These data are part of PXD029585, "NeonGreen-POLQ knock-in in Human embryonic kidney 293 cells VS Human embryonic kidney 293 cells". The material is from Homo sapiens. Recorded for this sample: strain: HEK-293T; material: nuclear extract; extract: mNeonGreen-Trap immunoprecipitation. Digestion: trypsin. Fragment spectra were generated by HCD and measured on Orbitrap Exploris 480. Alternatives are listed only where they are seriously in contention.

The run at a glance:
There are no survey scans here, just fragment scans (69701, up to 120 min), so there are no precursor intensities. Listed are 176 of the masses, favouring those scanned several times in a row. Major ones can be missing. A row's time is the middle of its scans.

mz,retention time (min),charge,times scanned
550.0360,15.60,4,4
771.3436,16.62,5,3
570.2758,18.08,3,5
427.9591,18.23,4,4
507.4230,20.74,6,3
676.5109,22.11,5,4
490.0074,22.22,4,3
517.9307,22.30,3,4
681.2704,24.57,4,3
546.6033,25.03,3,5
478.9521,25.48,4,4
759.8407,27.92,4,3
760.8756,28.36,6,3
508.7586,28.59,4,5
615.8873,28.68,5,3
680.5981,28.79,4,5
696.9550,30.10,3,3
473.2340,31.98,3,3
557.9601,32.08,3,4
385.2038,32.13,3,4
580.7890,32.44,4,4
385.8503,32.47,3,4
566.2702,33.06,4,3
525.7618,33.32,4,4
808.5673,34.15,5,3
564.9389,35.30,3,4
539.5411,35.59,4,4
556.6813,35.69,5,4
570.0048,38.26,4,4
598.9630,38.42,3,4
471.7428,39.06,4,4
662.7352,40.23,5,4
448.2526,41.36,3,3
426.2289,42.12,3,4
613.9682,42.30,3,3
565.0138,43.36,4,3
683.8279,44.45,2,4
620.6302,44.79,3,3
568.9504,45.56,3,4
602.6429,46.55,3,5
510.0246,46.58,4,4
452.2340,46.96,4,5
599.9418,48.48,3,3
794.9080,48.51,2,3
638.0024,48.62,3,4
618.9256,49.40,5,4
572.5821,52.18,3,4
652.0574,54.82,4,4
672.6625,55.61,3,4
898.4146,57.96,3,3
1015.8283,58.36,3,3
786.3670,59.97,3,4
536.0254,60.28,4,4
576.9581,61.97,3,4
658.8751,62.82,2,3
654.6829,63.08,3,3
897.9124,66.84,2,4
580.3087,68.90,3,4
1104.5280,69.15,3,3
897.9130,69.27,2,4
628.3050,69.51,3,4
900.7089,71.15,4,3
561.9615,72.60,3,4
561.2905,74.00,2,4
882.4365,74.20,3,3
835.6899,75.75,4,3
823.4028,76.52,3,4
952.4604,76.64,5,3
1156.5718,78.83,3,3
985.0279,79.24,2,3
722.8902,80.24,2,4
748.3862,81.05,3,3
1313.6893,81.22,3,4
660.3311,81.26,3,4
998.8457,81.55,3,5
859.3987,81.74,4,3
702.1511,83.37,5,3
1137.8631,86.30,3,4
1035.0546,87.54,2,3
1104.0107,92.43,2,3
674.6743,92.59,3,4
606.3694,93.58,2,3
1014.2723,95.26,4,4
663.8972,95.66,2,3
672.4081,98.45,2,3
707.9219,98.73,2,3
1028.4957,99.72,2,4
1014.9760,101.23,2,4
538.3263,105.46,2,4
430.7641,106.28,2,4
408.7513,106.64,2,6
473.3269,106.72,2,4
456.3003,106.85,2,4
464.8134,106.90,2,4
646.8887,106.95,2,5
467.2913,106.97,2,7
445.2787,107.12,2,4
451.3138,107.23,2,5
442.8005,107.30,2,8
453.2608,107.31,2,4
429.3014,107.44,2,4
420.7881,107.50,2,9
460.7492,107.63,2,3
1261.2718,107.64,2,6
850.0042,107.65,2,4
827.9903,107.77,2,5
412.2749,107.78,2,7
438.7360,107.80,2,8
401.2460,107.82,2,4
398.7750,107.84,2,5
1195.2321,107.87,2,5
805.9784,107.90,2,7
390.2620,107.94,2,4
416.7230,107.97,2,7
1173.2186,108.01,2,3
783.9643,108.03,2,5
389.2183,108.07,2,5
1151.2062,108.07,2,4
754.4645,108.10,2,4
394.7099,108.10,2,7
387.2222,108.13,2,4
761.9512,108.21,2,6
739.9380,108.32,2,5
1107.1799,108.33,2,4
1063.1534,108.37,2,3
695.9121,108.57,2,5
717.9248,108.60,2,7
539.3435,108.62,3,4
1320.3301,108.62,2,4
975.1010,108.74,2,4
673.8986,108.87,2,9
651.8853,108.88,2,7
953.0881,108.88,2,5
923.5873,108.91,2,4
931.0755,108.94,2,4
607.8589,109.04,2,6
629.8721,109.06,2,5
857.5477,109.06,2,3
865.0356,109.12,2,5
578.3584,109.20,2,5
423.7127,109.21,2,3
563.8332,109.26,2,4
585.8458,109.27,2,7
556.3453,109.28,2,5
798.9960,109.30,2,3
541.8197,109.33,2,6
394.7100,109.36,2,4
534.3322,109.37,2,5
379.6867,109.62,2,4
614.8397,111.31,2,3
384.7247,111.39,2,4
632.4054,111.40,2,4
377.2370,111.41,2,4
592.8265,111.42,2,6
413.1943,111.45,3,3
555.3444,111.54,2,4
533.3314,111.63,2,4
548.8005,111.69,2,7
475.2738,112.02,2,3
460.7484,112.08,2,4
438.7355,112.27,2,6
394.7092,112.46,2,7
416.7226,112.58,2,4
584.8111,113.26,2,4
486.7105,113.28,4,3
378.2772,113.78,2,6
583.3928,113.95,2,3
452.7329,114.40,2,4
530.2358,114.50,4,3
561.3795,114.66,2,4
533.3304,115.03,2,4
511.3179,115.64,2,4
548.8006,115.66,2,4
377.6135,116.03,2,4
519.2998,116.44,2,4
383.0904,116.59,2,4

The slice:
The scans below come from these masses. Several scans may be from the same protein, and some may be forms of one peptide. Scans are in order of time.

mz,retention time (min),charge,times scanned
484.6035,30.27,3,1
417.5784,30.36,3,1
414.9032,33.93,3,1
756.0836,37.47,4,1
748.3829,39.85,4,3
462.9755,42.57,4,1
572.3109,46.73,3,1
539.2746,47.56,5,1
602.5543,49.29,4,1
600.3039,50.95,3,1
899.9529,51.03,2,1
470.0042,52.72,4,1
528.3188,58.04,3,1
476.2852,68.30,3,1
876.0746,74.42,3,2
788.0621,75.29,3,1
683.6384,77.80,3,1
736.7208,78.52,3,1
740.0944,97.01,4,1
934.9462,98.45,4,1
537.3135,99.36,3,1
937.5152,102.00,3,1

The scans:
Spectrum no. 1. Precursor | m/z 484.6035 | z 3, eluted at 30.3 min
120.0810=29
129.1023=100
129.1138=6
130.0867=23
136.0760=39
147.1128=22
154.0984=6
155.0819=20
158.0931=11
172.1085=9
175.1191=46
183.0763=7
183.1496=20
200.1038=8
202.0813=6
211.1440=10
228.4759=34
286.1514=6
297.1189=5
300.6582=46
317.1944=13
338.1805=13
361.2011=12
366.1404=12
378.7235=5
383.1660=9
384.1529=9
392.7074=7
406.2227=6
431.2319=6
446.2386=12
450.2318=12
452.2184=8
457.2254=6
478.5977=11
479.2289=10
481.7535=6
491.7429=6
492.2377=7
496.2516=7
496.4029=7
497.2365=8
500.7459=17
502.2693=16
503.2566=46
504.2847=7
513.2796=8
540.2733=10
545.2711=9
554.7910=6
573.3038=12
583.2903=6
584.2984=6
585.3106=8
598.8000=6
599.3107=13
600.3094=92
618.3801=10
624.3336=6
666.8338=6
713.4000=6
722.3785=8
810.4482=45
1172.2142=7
Annotation: y1 = 175.1191 | y3 = 317.1944 | y4 = 446.2386 | y5 = 503.2566 | y6 = 600.3094 | y6++ = 300.6582 | y7 = 713.4000 | y8 = 810.4482 | b2 = 200.1038 | y1-NH3 = 158.0931 | y6-NH3 = 583.2903 | b2-NH3 = 183.0763 | b3-NH3 = 297.1189 | b4-H2O = 383.1660 | b4-NH3 = 384.1529 | b5-H2O = 496.2516 | b5-NH3 = 497.2365 | b7-NH3 = 722.3785 | b7-H2O++ = 361.2011 | a2 = 172.1085 | a3 = 286.1514 | p-H2O+++ = 478.5977 | internal PG = 155.0819 | internal PL-CO = 183.1496 | internal NS = 202.0813 | internal PL = 211.1440 | imm R = 129.1138
Matches:
* QANSLKPLPGEAAR (prob. 0.99)

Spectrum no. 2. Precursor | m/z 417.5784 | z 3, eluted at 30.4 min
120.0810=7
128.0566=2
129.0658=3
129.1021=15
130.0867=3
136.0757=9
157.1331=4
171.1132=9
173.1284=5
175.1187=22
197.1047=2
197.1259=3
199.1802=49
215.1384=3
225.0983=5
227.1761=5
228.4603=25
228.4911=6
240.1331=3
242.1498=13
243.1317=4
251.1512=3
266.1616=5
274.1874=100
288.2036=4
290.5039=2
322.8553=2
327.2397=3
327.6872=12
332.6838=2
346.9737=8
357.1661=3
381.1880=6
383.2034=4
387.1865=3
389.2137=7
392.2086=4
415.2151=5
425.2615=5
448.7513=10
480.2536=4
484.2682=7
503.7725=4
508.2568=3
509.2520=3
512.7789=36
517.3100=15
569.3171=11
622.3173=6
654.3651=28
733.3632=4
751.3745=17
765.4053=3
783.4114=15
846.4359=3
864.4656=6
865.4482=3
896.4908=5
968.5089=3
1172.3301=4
Annotation: y1 = 175.1187 | y2 = 274.1874 | y3 = 389.2137 | y4 = 517.3100 | y5 = 654.3651 | y5++ = 327.6872 | y6 = 783.4114 | y6++ = 392.2086 | y7 = 896.4908 | y7++ = 448.7513 | y8++ = 484.2682 | y9++ = 512.7789 | y10++ = 569.3171 | b2 = 227.1761 | y6-H2O = 765.4053 | y6-H2O++ = 383.2034 | y9-H2O++ = 503.7725 | a2 = 199.1802 | internal GA = 129.0658 | internal LG = 171.1132 | internal LE-CO = 215.1384 | internal LGA = 242.1498 | internal LE = 243.1317 | internal HK = 266.1616 | internal HKD = 381.1880 | internal HKDV = 480.2536
Matches:
* LLGALEHKDVR (prob. 0.99)

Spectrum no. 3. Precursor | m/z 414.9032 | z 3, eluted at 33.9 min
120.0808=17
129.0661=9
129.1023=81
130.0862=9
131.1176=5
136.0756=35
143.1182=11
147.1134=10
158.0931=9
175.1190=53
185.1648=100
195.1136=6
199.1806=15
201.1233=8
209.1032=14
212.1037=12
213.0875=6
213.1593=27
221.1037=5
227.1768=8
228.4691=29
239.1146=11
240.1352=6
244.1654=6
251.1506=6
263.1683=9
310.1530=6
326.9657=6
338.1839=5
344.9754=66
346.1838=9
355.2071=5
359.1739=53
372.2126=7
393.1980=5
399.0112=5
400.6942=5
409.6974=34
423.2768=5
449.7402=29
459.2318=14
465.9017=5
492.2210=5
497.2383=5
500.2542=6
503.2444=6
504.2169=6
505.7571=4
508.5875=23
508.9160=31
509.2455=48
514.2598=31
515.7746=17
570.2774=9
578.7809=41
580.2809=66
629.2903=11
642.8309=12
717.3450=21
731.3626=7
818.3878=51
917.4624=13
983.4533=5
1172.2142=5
Annotation: y1 = 175.1190 | y3 = 346.1838 | y4 = 509.2455 | y5 = 580.2809 | y6 = 717.3450 | y6++ = 359.1739 | y7 = 818.3878 | y7++ = 409.6974 | y8 = 917.4624 | y8++ = 459.2318 | y9++ = 515.7746 | b2 = 213.1593 | y1-NH3 = 158.0931 | y4-NH3 = 492.2210 | y7-H2O++ = 400.6942 | a2 = 185.1648 | internal II-CO = 199.1806 | internal VT = 201.1233 | internal HA = 209.1032 | internal TH-H2O = 221.1037 | internal II = 227.1768 | internal TH = 239.1146 | internal THA = 310.1530 | internal VTH = 338.1839 | imm Y = 136.0756
Matches:
* VIIVTHAYGNR (prob. 0.99)

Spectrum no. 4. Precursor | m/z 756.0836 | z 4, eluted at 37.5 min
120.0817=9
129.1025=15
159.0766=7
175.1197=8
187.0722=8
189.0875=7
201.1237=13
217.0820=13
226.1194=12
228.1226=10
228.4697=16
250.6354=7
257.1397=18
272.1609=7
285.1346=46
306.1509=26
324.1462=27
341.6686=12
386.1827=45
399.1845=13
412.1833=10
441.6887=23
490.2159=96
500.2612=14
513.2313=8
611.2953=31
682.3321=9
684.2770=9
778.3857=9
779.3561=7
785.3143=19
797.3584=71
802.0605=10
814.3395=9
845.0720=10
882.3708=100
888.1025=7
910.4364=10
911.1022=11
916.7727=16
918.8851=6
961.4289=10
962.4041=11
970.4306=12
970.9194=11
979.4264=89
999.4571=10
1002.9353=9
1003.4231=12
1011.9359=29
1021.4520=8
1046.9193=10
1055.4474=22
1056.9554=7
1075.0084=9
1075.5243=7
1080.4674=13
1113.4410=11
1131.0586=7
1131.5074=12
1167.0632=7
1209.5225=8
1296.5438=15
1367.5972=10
Annotation: y1 = 175.1197 | y17++ = 918.8851 | b2 = 285.1346 | b3 = 386.1827 | b5 = 611.2953 | b5++ = 306.1509 | b6 = 682.3321 | b6++ = 341.6686 | b7 = 797.3584 | b7++ = 399.1845 | b8 = 910.4364 | b18++ = 970.4306 | b22+++ = 779.3561 | b18-H2O++ = 961.4289 | b19-H2O++ = 1011.9359 | a2 = 257.1397 | internal PQAD = 412.1833 | imm F = 120.0817
Matches:
* HFTPQADLSSTSQDHASETPPTCPHCAR (prob. 0.90)

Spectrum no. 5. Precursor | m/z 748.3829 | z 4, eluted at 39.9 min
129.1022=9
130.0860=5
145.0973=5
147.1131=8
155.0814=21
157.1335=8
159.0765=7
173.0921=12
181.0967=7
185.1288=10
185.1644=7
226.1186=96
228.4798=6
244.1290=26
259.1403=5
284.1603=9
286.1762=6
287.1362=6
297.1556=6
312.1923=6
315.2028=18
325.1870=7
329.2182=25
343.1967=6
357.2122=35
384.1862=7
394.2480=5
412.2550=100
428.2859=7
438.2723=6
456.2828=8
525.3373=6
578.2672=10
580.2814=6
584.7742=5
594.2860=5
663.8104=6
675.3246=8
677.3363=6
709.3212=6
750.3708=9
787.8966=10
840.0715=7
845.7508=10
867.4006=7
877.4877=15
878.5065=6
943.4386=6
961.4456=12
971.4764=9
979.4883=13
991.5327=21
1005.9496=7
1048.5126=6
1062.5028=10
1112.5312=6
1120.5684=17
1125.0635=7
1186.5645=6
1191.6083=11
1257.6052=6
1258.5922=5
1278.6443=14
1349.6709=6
Annotation: y1 = 147.1131 | y3 = 315.2028 | y4 = 412.2550 | y5 = 525.3373 | y9 = 877.4877 | y10 = 991.5327 | y11 = 1120.5684 | y12 = 1191.6083 | y13 = 1278.6443 | y14 = 1349.6709 | y17++ = 787.8966 | y21++ = 979.4883 | y24++ = 1125.0635 | y24+++ = 750.3708 | y28+++ = 845.7508 | b2 = 173.0921 | b3 = 244.1290 | b4 = 357.2122 | b5 = 456.2828 | y1-H2O = 129.1022 | y1-NH3 = 130.0860 | b2-H2O = 155.0814 | b3-H2O = 226.1186 | b5-H2O = 438.2723 | b24-H2O++ = 1048.5126 | a2 = 145.0973 | a4 = 329.2182 | a5 = 428.2859 | internal AL-CO = 157.1335 | internal GT = 159.0765 | internal AL = 185.1288 | internal TAL = 286.1762 | internal QAS = 287.1362 | internal PQA = 297.1556 | internal PQAS = 384.1862
Matches:
* ATALVGTGAPGHPQASPGAASAENGGTHLPPAK (prob. 0.99)

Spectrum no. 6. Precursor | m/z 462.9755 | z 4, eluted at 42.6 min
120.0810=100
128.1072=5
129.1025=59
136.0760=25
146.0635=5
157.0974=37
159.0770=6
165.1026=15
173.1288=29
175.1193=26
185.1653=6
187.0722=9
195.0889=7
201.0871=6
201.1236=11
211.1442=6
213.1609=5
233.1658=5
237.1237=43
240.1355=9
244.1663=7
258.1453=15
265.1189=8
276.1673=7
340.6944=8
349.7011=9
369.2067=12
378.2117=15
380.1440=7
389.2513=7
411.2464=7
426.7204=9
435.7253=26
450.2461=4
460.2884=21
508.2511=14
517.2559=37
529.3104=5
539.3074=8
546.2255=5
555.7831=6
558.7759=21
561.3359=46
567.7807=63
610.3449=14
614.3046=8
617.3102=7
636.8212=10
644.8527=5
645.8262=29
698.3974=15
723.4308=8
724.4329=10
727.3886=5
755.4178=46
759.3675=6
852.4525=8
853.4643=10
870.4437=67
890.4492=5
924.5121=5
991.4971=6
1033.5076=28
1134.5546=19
Annotation: y1 = 175.1193 | y5 = 614.3046 | y6 = 727.3886 | y7 = 890.4492 | y8 = 991.4971 | y12++ = 759.3675 | imm F = 120.0810 | imm Y = 136.0760
Matches:
* MSIFNQHTYLSQHSR (prob. 0.90)
Further peaks fit a co-eluting peptide: FQDAAELAQHVR (3+), giving y3 = 411.2464 | y4 = 539.3074 | y5 = 610.3449 | y6 = 723.4308

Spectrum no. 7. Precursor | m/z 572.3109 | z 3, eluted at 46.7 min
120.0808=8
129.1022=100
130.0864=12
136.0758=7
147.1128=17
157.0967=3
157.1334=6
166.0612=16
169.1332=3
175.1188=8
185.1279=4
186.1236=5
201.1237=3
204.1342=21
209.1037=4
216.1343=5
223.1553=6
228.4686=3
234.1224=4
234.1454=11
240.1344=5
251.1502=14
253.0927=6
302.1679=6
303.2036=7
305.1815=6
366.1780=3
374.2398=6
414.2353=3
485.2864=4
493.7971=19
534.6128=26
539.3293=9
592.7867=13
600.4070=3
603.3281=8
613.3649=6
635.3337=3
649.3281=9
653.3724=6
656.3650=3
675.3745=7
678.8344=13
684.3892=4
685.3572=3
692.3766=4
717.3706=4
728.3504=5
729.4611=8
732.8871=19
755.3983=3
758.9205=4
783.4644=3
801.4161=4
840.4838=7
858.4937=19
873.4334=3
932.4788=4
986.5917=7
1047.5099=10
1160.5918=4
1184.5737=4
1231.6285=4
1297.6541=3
Annotation: y1 = 147.1128 | y2 = 234.1454 | y3 = 305.1815 | y12++ = 675.3745 | y13++ = 732.8871 | y14++ = 801.4161 | y14+++ = 534.6128 | b2 = 251.1502 | b3 = 366.1780 | b4++ = 240.1344 | b11 = 1297.6541 | b11++ = 649.3281 | y1-H2O = 129.1022 | y1-NH3 = 130.0864 | y2-H2O = 216.1343 | y4-NH3++ = 201.1237 | a2 = 223.1553 | imm Y = 136.0758
Matches:
* IHDLALRADYEIASK (prob. 0.99)

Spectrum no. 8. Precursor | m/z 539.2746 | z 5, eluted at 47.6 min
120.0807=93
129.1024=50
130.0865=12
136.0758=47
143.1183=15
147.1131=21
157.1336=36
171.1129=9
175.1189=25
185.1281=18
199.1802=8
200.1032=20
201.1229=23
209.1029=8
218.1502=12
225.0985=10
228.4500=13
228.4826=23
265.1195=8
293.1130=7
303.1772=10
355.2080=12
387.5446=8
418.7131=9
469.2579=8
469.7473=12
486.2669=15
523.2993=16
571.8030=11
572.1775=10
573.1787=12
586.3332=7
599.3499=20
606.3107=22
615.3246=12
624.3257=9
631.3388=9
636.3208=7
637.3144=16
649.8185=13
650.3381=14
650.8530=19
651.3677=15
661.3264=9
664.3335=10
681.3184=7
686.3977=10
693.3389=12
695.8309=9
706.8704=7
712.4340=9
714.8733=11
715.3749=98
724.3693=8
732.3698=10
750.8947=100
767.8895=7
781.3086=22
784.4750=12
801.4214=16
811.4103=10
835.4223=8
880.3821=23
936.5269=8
Annotation: y1 = 147.1131 | y2 = 218.1502 | y3 = 355.2080 | y6 = 686.3977 | y7 = 801.4214 | y8++ = 469.7473 | y11++ = 606.3107 | y12++ = 649.8185 | b4 = 486.2669 | b5 = 599.3499 | b6 = 712.4340 | b8 = 936.5269 | b10+++ = 387.5446 | b11++ = 624.3257 | b19+++ = 693.3389 | y1-H2O = 129.1024 | y1-NH3 = 130.0865 | y2-NH3 = 201.1229 | b10-H2O++ = 571.8030 | b11-H2O++ = 615.3246 | b13-H2O++ = 732.3698 | b14-H2O++ = 767.8895 | internal ALFH = 469.2579 | imm F = 120.0807
Matches:
* ERVTIIHSHSSFSAMAHDALFHAK (prob. 0.99)

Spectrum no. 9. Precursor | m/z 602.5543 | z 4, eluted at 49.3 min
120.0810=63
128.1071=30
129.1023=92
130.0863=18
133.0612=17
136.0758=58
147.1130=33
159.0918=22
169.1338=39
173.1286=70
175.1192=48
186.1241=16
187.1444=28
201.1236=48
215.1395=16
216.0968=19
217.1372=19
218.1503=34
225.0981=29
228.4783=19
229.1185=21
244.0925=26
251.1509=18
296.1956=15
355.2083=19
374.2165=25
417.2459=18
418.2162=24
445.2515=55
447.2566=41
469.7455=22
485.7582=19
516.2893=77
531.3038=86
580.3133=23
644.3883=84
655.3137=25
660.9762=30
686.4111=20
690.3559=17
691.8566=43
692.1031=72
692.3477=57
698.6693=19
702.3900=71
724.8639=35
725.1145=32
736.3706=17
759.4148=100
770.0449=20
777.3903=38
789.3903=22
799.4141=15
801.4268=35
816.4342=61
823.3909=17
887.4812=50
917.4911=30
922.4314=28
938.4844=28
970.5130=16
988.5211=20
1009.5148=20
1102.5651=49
Compared with scan 8, the neutral mass is about 285.15 Da lighter. Recurring here: that scan's y1, y2, y3, y7 and y8++. Moved by the same mass: that scan's b4 to 201.1236 (b2 here).
Annotation: y1 = 147.1130 | y2 = 218.1503 | y3 = 355.2083 | y7 = 801.4268 | y8 = 938.4844 | y8++ = 469.7455 | y9 = 1009.5148 | y17++ = 922.4314 | y18+++ = 660.9762 | y19+++ = 698.6693 | y20+++ = 736.3706 | y21+++ = 770.0449 | b2 = 201.1236 | y1-H2O = 129.1023 | y1-NH3 = 130.0863 | b3-H2O = 296.1956 | a2 = 173.1286 | imm F = 120.0810
Matches:
* VTIIHSHSSFSAMAHDALFHAK (prob. 0.99)
Further peaks fit a co-eluting peptide: RNFILDQTNVSAAAQR (3+), giving y1 = 175.1192 | y3 = 374.2165 | y4 = 445.2515 | y5 = 516.2893 | b4 = 531.3038 | b5 = 644.3883 | y7 = 702.3900 | b6 = 759.4148 | y8 = 816.4342 | b8 = 988.5211 | b9 = 1102.5651

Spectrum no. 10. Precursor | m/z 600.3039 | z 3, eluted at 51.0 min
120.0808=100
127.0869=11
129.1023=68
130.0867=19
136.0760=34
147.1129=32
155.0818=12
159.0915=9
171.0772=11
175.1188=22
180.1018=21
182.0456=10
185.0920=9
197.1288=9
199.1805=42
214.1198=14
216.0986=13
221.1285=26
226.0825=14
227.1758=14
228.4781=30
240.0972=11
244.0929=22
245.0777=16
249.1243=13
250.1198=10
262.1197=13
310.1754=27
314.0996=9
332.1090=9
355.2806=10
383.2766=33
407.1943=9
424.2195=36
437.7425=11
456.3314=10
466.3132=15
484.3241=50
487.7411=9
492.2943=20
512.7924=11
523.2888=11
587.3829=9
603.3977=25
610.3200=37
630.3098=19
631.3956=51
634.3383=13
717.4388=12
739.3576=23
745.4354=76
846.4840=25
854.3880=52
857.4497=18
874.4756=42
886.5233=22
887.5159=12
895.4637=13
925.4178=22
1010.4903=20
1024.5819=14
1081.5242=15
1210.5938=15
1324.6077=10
Annotation: y1 = 147.1129 | y2 = 310.1754 | y3 = 424.2195 | y4 = 523.2888 | y5 = 610.3200 | y6 = 739.3576 | y7 = 854.3880 | y8 = 925.4178 | b3 = 383.2766 | b4 = 484.3241 | b5 = 631.3956 | b6 = 745.4354 | b7 = 874.4756 | b7++ = 437.7425 | y1-H2O = 129.1023 | y1-NH3 = 130.0867 | y3-NH3 = 407.1943 | b2-NH3++ = 127.0869 | b4-H2O = 466.3132 | b7-NH3 = 857.4497 | a3 = 355.2806 | a4 = 456.3314 | a5 = 603.3977 | a6 = 717.4388 | a7 = 846.4840 | internal LI-CO = 199.1805 | internal VN = 214.1198 | internal NE-CO = 216.0986 | internal TF-CO = 221.1285 | internal NE-H2O = 226.0825 | internal LI = 227.1758 | internal NE = 244.0929 | internal DE = 245.0777 | internal TF = 249.1243 | internal FN = 262.1197 | internal DES-H2O = 314.0996 | internal DES = 332.1090 | imm F = 120.0808 | imm Y = 136.0760
Matches:
* RLITFNEADESVNYK (prob. 0.99)

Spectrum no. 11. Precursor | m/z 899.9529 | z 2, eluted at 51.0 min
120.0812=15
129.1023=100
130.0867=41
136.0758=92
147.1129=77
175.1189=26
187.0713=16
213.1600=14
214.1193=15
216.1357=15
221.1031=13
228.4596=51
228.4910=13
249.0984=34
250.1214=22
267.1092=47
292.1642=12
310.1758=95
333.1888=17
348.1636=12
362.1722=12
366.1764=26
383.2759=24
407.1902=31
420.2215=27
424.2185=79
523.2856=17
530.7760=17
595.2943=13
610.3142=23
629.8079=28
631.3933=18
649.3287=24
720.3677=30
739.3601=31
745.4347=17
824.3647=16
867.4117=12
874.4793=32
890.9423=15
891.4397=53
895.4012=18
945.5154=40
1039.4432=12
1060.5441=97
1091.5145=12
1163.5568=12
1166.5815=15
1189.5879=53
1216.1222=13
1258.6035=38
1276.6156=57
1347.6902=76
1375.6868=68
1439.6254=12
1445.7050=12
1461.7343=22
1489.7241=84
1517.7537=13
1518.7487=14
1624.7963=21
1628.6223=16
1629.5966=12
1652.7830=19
The same neutral mass as scan 10, at another charge and at about the same time. Recurring here: that scan's b6, b7, y1, y2, y3, y4, y5 and y6.
Annotation: y1 = 147.1129 | y2 = 310.1758 | y3 = 424.2185 | y4 = 523.2856 | y5 = 610.3142 | y6 = 739.3601 | b3 = 383.2759 | b5 = 631.3933 | b6 = 745.4347 | b7 = 874.4793 | b8 = 945.5154 | b9 = 1060.5441 | b9++ = 530.7760 | b10 = 1189.5879 | b10++ = 595.2943 | b11 = 1276.6156 | b12 = 1375.6868 | b13 = 1489.7241 | b14 = 1652.7830 | y1-H2O = 129.1023 | y1-NH3 = 130.0867 | y2-H2O = 292.1642 | y3-NH3 = 407.1902 | y14-H2O = 1624.7963 | b11-H2O = 1258.6035 | b11-H2O++ = 629.8079 | a12 = 1347.6902 | a13 = 1461.7343 | p-H2O++ = 890.9423 | p-NH3++ = 891.4397 | internal AD = 187.0713 | internal VN = 214.1193 | imm F = 120.0812 | imm Y = 136.0758
Matches:
* RLITFNEADESVNYK (prob. 0.99)

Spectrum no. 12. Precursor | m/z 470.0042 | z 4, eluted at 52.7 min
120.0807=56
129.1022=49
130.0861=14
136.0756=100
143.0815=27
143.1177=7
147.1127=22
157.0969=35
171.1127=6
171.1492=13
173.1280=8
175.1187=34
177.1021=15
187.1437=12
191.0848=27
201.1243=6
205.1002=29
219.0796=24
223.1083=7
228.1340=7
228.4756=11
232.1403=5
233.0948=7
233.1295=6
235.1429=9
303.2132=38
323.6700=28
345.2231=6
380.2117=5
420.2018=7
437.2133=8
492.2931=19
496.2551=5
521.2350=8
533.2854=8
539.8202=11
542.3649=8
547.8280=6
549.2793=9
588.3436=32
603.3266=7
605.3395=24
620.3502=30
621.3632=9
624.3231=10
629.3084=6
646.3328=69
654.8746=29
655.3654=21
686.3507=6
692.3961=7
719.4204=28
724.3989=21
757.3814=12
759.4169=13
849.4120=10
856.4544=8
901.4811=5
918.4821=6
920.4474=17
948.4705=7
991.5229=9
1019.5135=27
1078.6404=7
Annotation: y1 = 175.1187 | y2 = 303.2132 | y4 = 549.2793 | y5 = 646.3328 | y5++ = 323.6700 | y6 = 759.4169 | y6++ = 380.2117 | b8 = 948.4705 | b9 = 1019.5135 | y5-NH3 = 629.3084 | a2 = 235.1429 | a9 = 991.5229 | imm Y = 136.0756
Matches:
* VYDRVSVEAVLPMDKR (prob. 0.90)

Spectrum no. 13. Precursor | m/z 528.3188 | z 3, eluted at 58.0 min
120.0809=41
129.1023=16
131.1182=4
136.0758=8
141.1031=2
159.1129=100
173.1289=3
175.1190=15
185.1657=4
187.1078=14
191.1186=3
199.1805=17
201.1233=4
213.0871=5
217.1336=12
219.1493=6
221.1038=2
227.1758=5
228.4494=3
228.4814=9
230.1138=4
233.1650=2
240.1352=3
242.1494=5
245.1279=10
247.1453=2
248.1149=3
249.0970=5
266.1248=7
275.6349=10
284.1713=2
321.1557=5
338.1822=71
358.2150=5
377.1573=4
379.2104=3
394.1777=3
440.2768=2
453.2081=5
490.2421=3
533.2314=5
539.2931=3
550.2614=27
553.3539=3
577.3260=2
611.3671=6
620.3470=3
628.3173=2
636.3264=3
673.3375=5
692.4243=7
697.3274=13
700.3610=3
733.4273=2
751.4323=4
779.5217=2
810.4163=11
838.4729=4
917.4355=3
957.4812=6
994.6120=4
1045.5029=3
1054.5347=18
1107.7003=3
Annotation: y1 = 175.1190 | y3 = 440.2768 | y4 = 553.3539 | y6 = 779.5217 | y8 = 994.6120 | y9 = 1107.7003 | b2 = 247.1453 | y12-H2O++ = 733.4273 | a2 = 219.1493 | imm F = 120.0809
Matches:
* VFTQLSQLILHKR (prob. 0.90)
Further peaks fit a co-eluting peptide: SVLLQHQLTHGNEKPFLFPDYR (5+), giving b2 = 187.1078 | y2 = 338.1822 | y3 = 453.2081 | y4 = 550.2614 | y5 = 697.3274 | y6 = 810.4163 | y7 = 957.4812 | y8 = 1054.5347

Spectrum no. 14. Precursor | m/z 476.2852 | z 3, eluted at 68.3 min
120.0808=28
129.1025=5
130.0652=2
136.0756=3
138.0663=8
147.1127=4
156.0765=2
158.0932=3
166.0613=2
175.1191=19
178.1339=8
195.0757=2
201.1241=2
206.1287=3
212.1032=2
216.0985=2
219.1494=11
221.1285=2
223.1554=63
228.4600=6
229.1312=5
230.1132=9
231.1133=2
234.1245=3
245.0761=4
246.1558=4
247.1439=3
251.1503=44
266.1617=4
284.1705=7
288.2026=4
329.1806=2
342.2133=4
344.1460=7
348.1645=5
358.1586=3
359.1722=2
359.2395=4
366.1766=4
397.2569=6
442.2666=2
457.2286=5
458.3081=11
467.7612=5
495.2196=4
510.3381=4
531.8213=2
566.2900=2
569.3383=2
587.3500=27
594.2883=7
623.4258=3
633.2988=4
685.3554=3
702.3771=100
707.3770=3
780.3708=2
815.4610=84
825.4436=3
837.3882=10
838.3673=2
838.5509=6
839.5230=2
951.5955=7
Against scan 13, the neutral mass is about 156.10 Da lighter. The peaks in common include scan 13's b2. Shifted by that mass: that scan's y3 to 284.1705 (y2 here), y4 to 397.2569 (y3 here), y6 to 623.4258 (y5 here), y9 to 951.5955 (y8 here).
Annotation: y1 = 147.1127 | y2 = 284.1705 | y3 = 397.2569 | y4 = 510.3381 | y5 = 623.4258 | y8 = 951.5955 | b2 = 247.1439 | y1-H2O = 129.1025 | y2-H2O = 266.1617 | y9-NH3++ = 531.8213 | b2-H2O = 229.1312 | a2 = 219.1494 | imm F = 120.0808
Matches:
* VFTQLSQLILHK (prob. 0.90)

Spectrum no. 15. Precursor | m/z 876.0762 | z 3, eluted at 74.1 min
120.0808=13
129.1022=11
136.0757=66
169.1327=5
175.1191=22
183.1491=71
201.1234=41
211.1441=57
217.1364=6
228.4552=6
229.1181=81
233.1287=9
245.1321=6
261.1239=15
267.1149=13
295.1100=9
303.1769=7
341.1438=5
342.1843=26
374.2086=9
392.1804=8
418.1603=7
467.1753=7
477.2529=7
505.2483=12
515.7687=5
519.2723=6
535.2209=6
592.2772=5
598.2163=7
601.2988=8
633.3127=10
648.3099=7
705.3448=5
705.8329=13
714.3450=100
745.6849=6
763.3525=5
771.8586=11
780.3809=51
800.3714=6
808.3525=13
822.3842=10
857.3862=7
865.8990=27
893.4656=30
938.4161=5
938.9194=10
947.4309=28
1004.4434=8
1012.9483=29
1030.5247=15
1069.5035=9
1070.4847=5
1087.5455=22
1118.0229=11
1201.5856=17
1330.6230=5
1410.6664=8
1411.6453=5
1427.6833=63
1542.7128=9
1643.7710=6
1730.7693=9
Annotation: y1 = 175.1191 | y2 = 303.1769 | y4 = 519.2723 | y5 = 633.3127 | y6 = 780.3809 | y7 = 893.4656 | y8 = 1030.5247 | y8++ = 515.7687 | y9 = 1087.5455 | y10 = 1201.5856 | y10++ = 601.2988 | y11 = 1330.6230 | y12 = 1427.6833 | y12++ = 714.3450 | y13 = 1542.7128 | y13++ = 771.8586 | y14 = 1643.7710 | y14++ = 822.3842 | y15++ = 865.8990 | y16++ = 947.4309 | y17++ = 1012.9483 | y19++ = 1118.0229 | y19+++ = 745.6849 | b2 = 229.1181 | b3 = 392.1804 | y6-NH3 = 763.3525 | y12-NH3 = 1410.6664 | y12-H2O++ = 705.3448 | y12-NH3++ = 705.8329 | y15-NH3++ = 857.3862 | y16-H2O++ = 938.4161 | y16-NH3++ = 938.9194 | y17-NH3++ = 1004.4434 | a2 = 201.1234 | internal PI-CO = 183.1491 | internal PI = 211.1441 | internal IM-CO = 217.1364 | internal YP-CO = 233.1287 | internal IM = 245.1321 | internal YP = 261.1239 | internal MY-CO = 267.1149 | internal MY = 295.1100 | internal PEN = 341.1438 | internal PIM = 342.1843 | internal YPI = 374.2086 | internal YSTD = 467.1753 | internal YPIM = 505.2483 | internal PIMYS = 592.2772 | internal PENGHI = 648.3099 | imm F = 120.0808 | imm Y = 136.0757
Matches:
* VEYPIMYSTDPENGHIFNCIQR (prob. 0.99)

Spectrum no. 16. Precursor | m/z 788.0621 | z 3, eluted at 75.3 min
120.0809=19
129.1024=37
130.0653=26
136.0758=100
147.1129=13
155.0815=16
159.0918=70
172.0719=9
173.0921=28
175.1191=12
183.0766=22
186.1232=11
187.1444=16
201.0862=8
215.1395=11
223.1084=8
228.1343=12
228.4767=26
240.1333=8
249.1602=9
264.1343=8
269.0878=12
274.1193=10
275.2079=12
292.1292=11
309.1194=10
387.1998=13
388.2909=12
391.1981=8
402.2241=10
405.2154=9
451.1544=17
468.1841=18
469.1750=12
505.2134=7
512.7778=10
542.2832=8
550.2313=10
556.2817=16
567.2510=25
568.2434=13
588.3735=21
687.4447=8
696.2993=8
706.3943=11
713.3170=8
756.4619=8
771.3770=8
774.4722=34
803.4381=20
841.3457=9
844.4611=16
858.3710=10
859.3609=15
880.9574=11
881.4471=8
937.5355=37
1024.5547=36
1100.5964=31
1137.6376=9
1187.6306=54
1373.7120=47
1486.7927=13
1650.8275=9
Annotation: y1 = 147.1129 | y2 = 275.2079 | y3 = 388.2909 | y5 = 588.3735 | y6 = 687.4447 | y7 = 774.4722 | y8 = 937.5355 | y9 = 1100.5964 | y10 = 1187.6306 | y11 = 1373.7120 | y12 = 1486.7927 | b2 = 201.0862 | b7 = 713.3170 | y1-H2O = 129.1024 | y7-H2O = 756.4619 | b2-H2O = 183.0766 | b5-H2O = 468.1841 | b6-H2O = 567.2510 | b7-NH3 = 696.2993 | b8-H2O = 858.3710 | b8-NH3 = 859.3609 | a2 = 173.0921 | internal GN = 172.0719 | internal VQ = 228.1343 | internal QY-CO = 264.1343 | internal WS = 274.1193 | internal QY = 292.1292 | internal IWS = 387.1998 | internal VQY = 391.1981 | internal QYI = 405.2154 | imm Y = 136.0758 | imm W = 159.0918
Matches:
* EAGNNVQYIWSYYSVAELKK (prob. 0.99)

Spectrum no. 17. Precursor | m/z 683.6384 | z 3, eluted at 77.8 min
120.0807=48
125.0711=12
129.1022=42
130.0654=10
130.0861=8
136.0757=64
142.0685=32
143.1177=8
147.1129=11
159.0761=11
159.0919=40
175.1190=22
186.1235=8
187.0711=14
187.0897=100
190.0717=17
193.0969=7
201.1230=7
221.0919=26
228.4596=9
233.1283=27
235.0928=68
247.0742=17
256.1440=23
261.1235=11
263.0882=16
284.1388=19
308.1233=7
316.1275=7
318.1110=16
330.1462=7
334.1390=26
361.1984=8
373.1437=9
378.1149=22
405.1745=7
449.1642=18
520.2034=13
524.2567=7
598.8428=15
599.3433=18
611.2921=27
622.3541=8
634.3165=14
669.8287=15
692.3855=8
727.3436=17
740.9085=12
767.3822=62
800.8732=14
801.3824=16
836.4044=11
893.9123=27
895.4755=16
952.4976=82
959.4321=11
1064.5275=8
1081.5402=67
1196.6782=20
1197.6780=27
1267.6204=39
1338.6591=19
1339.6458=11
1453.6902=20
Annotation: y1 = 175.1190 | y2 = 361.1984 | y3 = 524.2567 | y4 = 611.2921 | y6 = 767.3822 | y7 = 895.4755 | y8 = 952.4976 | y9 = 1081.5402 | y10 = 1267.6204 | y10++ = 634.3165 | y11 = 1338.6591 | y11++ = 669.8287 | y12 = 1453.6902 | y12++ = 727.3436 | y13++ = 800.8732 | y14++ = 836.4044 | y15++ = 893.9123 | y16++ = 959.4321 | b2 = 263.0882 | b3 = 378.1149 | a2 = 235.0928 | internal DA-CO = 159.0761 | internal GK = 186.1235 | internal DA = 187.0711 | internal MD = 247.0742 | internal WE = 316.1275 | internal MDA = 318.1110 | internal DAF = 334.1390 | internal DAFD = 449.1642 | imm F = 120.0807 | imm Y = 136.0757 | imm W = 159.0919
Matches:
* MMDAFDAWEGKGVSYWR (prob. 0.99)
Further peaks fit a co-eluting peptide: YGSPYPWPLNHILAYQK (3+), giving y1 = 147.1129 | b2 = 221.0919 | b3 = 308.1233 | b4 = 405.1745 | y5 = 622.3541 | y10 = 1196.6782

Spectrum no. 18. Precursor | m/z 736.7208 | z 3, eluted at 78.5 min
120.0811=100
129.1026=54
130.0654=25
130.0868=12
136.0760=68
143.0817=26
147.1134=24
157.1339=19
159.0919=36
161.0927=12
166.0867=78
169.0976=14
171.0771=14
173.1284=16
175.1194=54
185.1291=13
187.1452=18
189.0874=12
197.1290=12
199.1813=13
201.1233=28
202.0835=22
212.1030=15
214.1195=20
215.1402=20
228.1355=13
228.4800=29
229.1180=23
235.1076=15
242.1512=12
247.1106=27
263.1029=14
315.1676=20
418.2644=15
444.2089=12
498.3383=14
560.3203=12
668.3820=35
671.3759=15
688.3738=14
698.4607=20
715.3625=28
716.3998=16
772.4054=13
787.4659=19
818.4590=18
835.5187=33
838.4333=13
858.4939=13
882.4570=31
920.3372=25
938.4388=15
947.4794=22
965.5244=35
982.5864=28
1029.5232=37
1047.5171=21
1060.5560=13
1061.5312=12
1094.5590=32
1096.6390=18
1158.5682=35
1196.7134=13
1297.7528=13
Annotation: y1 = 175.1194 | y4 = 498.3383 | y6 = 698.4607 | y7 = 835.5187 | y7++ = 418.2644 | y8 = 982.5864 | y10 = 1196.7134 | y11 = 1297.7528 | b2 = 247.1106 | imm F = 120.0811 | imm Y = 136.0760
Matches:
* VM[+15.9949]YNQSTATTLFHSLPLLR (prob. 0.90)

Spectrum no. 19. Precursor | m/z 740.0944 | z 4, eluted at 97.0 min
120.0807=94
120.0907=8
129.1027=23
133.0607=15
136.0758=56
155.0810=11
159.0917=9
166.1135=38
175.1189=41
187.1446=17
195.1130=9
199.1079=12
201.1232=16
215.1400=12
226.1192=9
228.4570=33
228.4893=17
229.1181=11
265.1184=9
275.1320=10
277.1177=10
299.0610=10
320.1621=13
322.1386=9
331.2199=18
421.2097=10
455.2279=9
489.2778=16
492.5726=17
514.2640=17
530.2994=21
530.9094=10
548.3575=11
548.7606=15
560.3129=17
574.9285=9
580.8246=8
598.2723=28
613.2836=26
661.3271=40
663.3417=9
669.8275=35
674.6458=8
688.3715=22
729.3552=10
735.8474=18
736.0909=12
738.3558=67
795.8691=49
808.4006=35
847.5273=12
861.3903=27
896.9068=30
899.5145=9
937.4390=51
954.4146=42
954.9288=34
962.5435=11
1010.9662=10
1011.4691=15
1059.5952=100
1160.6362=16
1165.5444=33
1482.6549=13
Annotation: y1 = 175.1189 | y2 = 331.2199 | y2++ = 166.1135 | y4++ = 275.1320 | y9++ = 548.7606 | y10++ = 613.2836 | y11++ = 669.8275 | y12++ = 738.3558 | y12+++ = 492.5726 | y13++ = 795.8691 | y13+++ = 530.9094 | y14++ = 861.3903 | y15++ = 896.9068 | y15+++ = 598.2723 | y16++ = 954.4146 | y17++ = 1010.9662 | b4 = 514.2640 | b5 = 661.3271 | b6 = 808.4006 | b7 = 937.4390 | b9 = 1165.5444 | b12 = 1482.6549 | y12-H2O++ = 729.3552 | internal DL-CO = 201.1232 | internal DL = 229.1181 | internal FE = 277.1177 | imm F = 120.0807 | y17++ 13C = 1011.4691
Matches:
* ERDLFFELDAMDHLESFIAECDRR (prob. 0.99)

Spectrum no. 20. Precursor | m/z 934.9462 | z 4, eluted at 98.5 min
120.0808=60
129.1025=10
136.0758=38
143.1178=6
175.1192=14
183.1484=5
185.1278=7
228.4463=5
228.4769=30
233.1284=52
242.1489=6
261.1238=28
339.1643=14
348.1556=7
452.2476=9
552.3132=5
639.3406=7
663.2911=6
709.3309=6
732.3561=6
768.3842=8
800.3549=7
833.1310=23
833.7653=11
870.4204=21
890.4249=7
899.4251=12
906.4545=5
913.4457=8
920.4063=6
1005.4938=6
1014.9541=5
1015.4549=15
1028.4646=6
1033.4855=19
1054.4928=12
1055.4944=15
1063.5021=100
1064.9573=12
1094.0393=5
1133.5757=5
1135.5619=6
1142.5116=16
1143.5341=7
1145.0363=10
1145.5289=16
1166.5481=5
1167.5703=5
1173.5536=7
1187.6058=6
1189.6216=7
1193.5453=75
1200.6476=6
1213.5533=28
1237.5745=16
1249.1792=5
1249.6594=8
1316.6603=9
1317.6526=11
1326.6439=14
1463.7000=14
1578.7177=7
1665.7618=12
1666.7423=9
Annotation: y1 = 175.1192 | y5 = 639.3406 | y6 = 768.3842 | y7 = 899.4251 | y8 = 1028.4646 | y9 = 1142.5116 | y10 = 1213.5533 | y11 = 1326.6439 | y12 = 1463.7000 | y12++ = 732.3561 | y13 = 1578.7177 | y14 = 1665.7618 | y17++ = 1014.9541 | y18++ = 1063.5021 | y18+++ = 709.3309 | y19++ = 1145.0363 | y20++ = 1193.5453 | b2 = 185.1278 | b8 = 870.4204 | b9 = 1033.4855 | b11 = 1237.5745 | y18-H2O++ = 1054.4928 | b9-H2O = 1015.4549 | a9 = 1005.4938 | internal PY-CO = 233.1284 | internal LQ = 242.1489 | internal PY = 261.1238 | internal PYS = 348.1556 | imm F = 120.0808 | imm Y = 136.0758 | y19++ 13C = 1145.5289
Matches:
* IALQEEADYFGIPYPYSLSDHLANEMETYSLR as its M+1 isotope (prob. 0.99)

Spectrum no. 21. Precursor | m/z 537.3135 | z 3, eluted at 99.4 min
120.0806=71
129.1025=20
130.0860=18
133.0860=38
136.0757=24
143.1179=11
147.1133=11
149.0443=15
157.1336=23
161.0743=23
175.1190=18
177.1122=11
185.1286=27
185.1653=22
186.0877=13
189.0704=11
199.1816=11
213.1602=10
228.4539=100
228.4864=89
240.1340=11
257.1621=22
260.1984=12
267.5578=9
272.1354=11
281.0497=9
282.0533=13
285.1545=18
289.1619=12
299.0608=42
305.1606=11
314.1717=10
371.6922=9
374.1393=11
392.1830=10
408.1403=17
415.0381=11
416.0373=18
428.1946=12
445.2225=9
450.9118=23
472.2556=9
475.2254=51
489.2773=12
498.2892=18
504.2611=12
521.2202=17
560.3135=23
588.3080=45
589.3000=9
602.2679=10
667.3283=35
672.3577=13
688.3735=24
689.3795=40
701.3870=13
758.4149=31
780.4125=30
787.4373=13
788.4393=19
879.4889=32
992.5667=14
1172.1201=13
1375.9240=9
Annotation: y1 = 175.1190 | y2 = 289.1619 | y4 = 475.2254 | y5 = 588.3080 | y6 = 701.3870 | y7 = 758.4149 | b2 = 185.1286 | b3 = 314.1717 | b5 = 498.2892 | y2-NH3 = 272.1354 | a2 = 157.1336
Matches:
* ALELALLQGLLGENR (prob. 0.99)
Further peaks fit a co-eluting peptide: GMGGAFVLVLYDEIK (3+), giving y1 = 147.1133 | b2 = 189.0704 | y2 = 260.1984 | b6 = 521.2202 | y5 = 667.3283 | y6 = 780.4125 | y8 = 992.5667

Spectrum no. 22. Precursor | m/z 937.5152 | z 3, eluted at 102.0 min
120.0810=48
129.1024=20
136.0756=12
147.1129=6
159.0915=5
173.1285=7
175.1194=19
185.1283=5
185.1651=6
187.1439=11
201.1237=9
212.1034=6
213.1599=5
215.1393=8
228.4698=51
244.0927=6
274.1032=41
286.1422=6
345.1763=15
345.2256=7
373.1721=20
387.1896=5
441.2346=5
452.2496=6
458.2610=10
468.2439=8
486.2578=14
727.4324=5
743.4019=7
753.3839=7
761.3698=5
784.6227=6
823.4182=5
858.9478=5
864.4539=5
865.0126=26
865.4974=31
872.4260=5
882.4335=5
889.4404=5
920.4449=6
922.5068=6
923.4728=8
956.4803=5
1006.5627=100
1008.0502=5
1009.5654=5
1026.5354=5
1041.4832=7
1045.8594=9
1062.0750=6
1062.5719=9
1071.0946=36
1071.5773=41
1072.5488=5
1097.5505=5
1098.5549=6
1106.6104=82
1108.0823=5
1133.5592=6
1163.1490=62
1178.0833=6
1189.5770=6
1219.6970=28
Annotation: y1 = 175.1194 | y3 = 345.2256 | y15++ = 865.0126 | y16++ = 922.5068 | y18++ = 1006.5627 | y19++ = 1071.0946 | y20++ = 1106.6104 | y21++ = 1163.1490 | y22++ = 1219.6970 | b3 = 274.1032 | b4 = 373.1721 | b5 = 486.2578 | y9-NH3 = 1009.5654 | y19-H2O++ = 1062.0750 | y19-NH3++ = 1062.5719 | b5-H2O = 468.2439 | a4 = 345.1763 | a5 = 458.2610 | internal SL-CO = 173.1285 | internal LA = 185.1283 | internal VL-CO = 185.1651 | internal SL = 201.1237 | internal VL = 213.1599 | imm F = 120.0810
Matches:
* TGDVLLAEPADFESLLLSRPVLEGLR (prob. 0.90)

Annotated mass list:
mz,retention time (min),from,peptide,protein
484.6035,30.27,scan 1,QANSLKPLPGEAAR,KCTD18
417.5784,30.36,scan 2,LLGALEHKDVR,PIGA
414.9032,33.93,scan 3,VIIVTHAYGNR,PIGA
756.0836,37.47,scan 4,HFTPQADLSSTSQDHASETPPTCPHCAR,ZNF398
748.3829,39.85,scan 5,ATALVGTGAPGHPQASPGAASAENGGTHLPPAK,KCTD18
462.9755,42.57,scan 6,MSIFNQHTYLSQHSR,ZNF420
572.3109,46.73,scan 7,IHDLALRADYEIASK,LUC7L
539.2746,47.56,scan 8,ERVTIIHSHSSFSAMAHDALFHAK,PIGA
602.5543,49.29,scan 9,VTIIHSHSSFSAMAHDALFHAK,PIGA
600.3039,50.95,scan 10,RLITFNEADESVNYK,KCTD18
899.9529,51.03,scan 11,RLITFNEADESVNYK,KCTD18
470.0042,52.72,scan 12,VYDRVSVEAVLPMDKR,PIGA
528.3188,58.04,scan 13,VFTQLSQLILHKR,ZNF420
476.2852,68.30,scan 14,VFTQLSQLILHK,ZNF420
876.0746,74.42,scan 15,VEYPIMYSTDPENGHIFNCIQR,MGST3
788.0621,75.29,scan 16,EAGNNVQYIWSYYSVAELKK,KCTD18
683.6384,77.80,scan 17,MMDAFDAWEGKGVSYWR,KCTD18
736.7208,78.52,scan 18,VM[+15.9949]YNQSTATTLFHSLPLLR,PIGA
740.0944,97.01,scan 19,ERDLFFELDAMDHLESFIAECDRR,LUC7L
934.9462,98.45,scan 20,IALQEEADYFGIPYPYSLSDHLANEMETYSLR as its M+1 isotope,KCTD18
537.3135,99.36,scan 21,ALELALLQGLLGENR,NYNRIN
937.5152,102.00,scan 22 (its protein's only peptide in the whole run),TGDVLLAEPADFESLLLSRPVLEGLR,DDX20 (rests on one peptide)

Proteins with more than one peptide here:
- Scans 1, 5, 10, 11, 16, 17 and 20: 6 peptides of BTB/POZ domain-containing protein KCTD18 (KCTD18, Q6PI47). These scans cover residues 86-117, 190-226, 256-270, 331-363 and 399-412 of its 426 residues.
- Scans 2, 3, 8, 9, 12 and 18: 6 peptides of Phosphatidylinositol N-acetylglucosaminyltransferase subunit A (PIGA, P37287). These scans cover residues 67-77, 96-114, 120-143, 286-296 and 397-412 of its 484 residues.
- Scans 6, 13 and 14: 3 peptides of Zinc finger protein 420 (ZNF420, Q8TAQ5). These scans cover residues 117-131 and 287-299 of its 688 residues.
- Scans 7 and 19: 2 peptides of Putative RNA-binding protein Luc7-like 1 (LUC7L, Q9NQ29). These scans cover residues 62-100 of its 371 residues.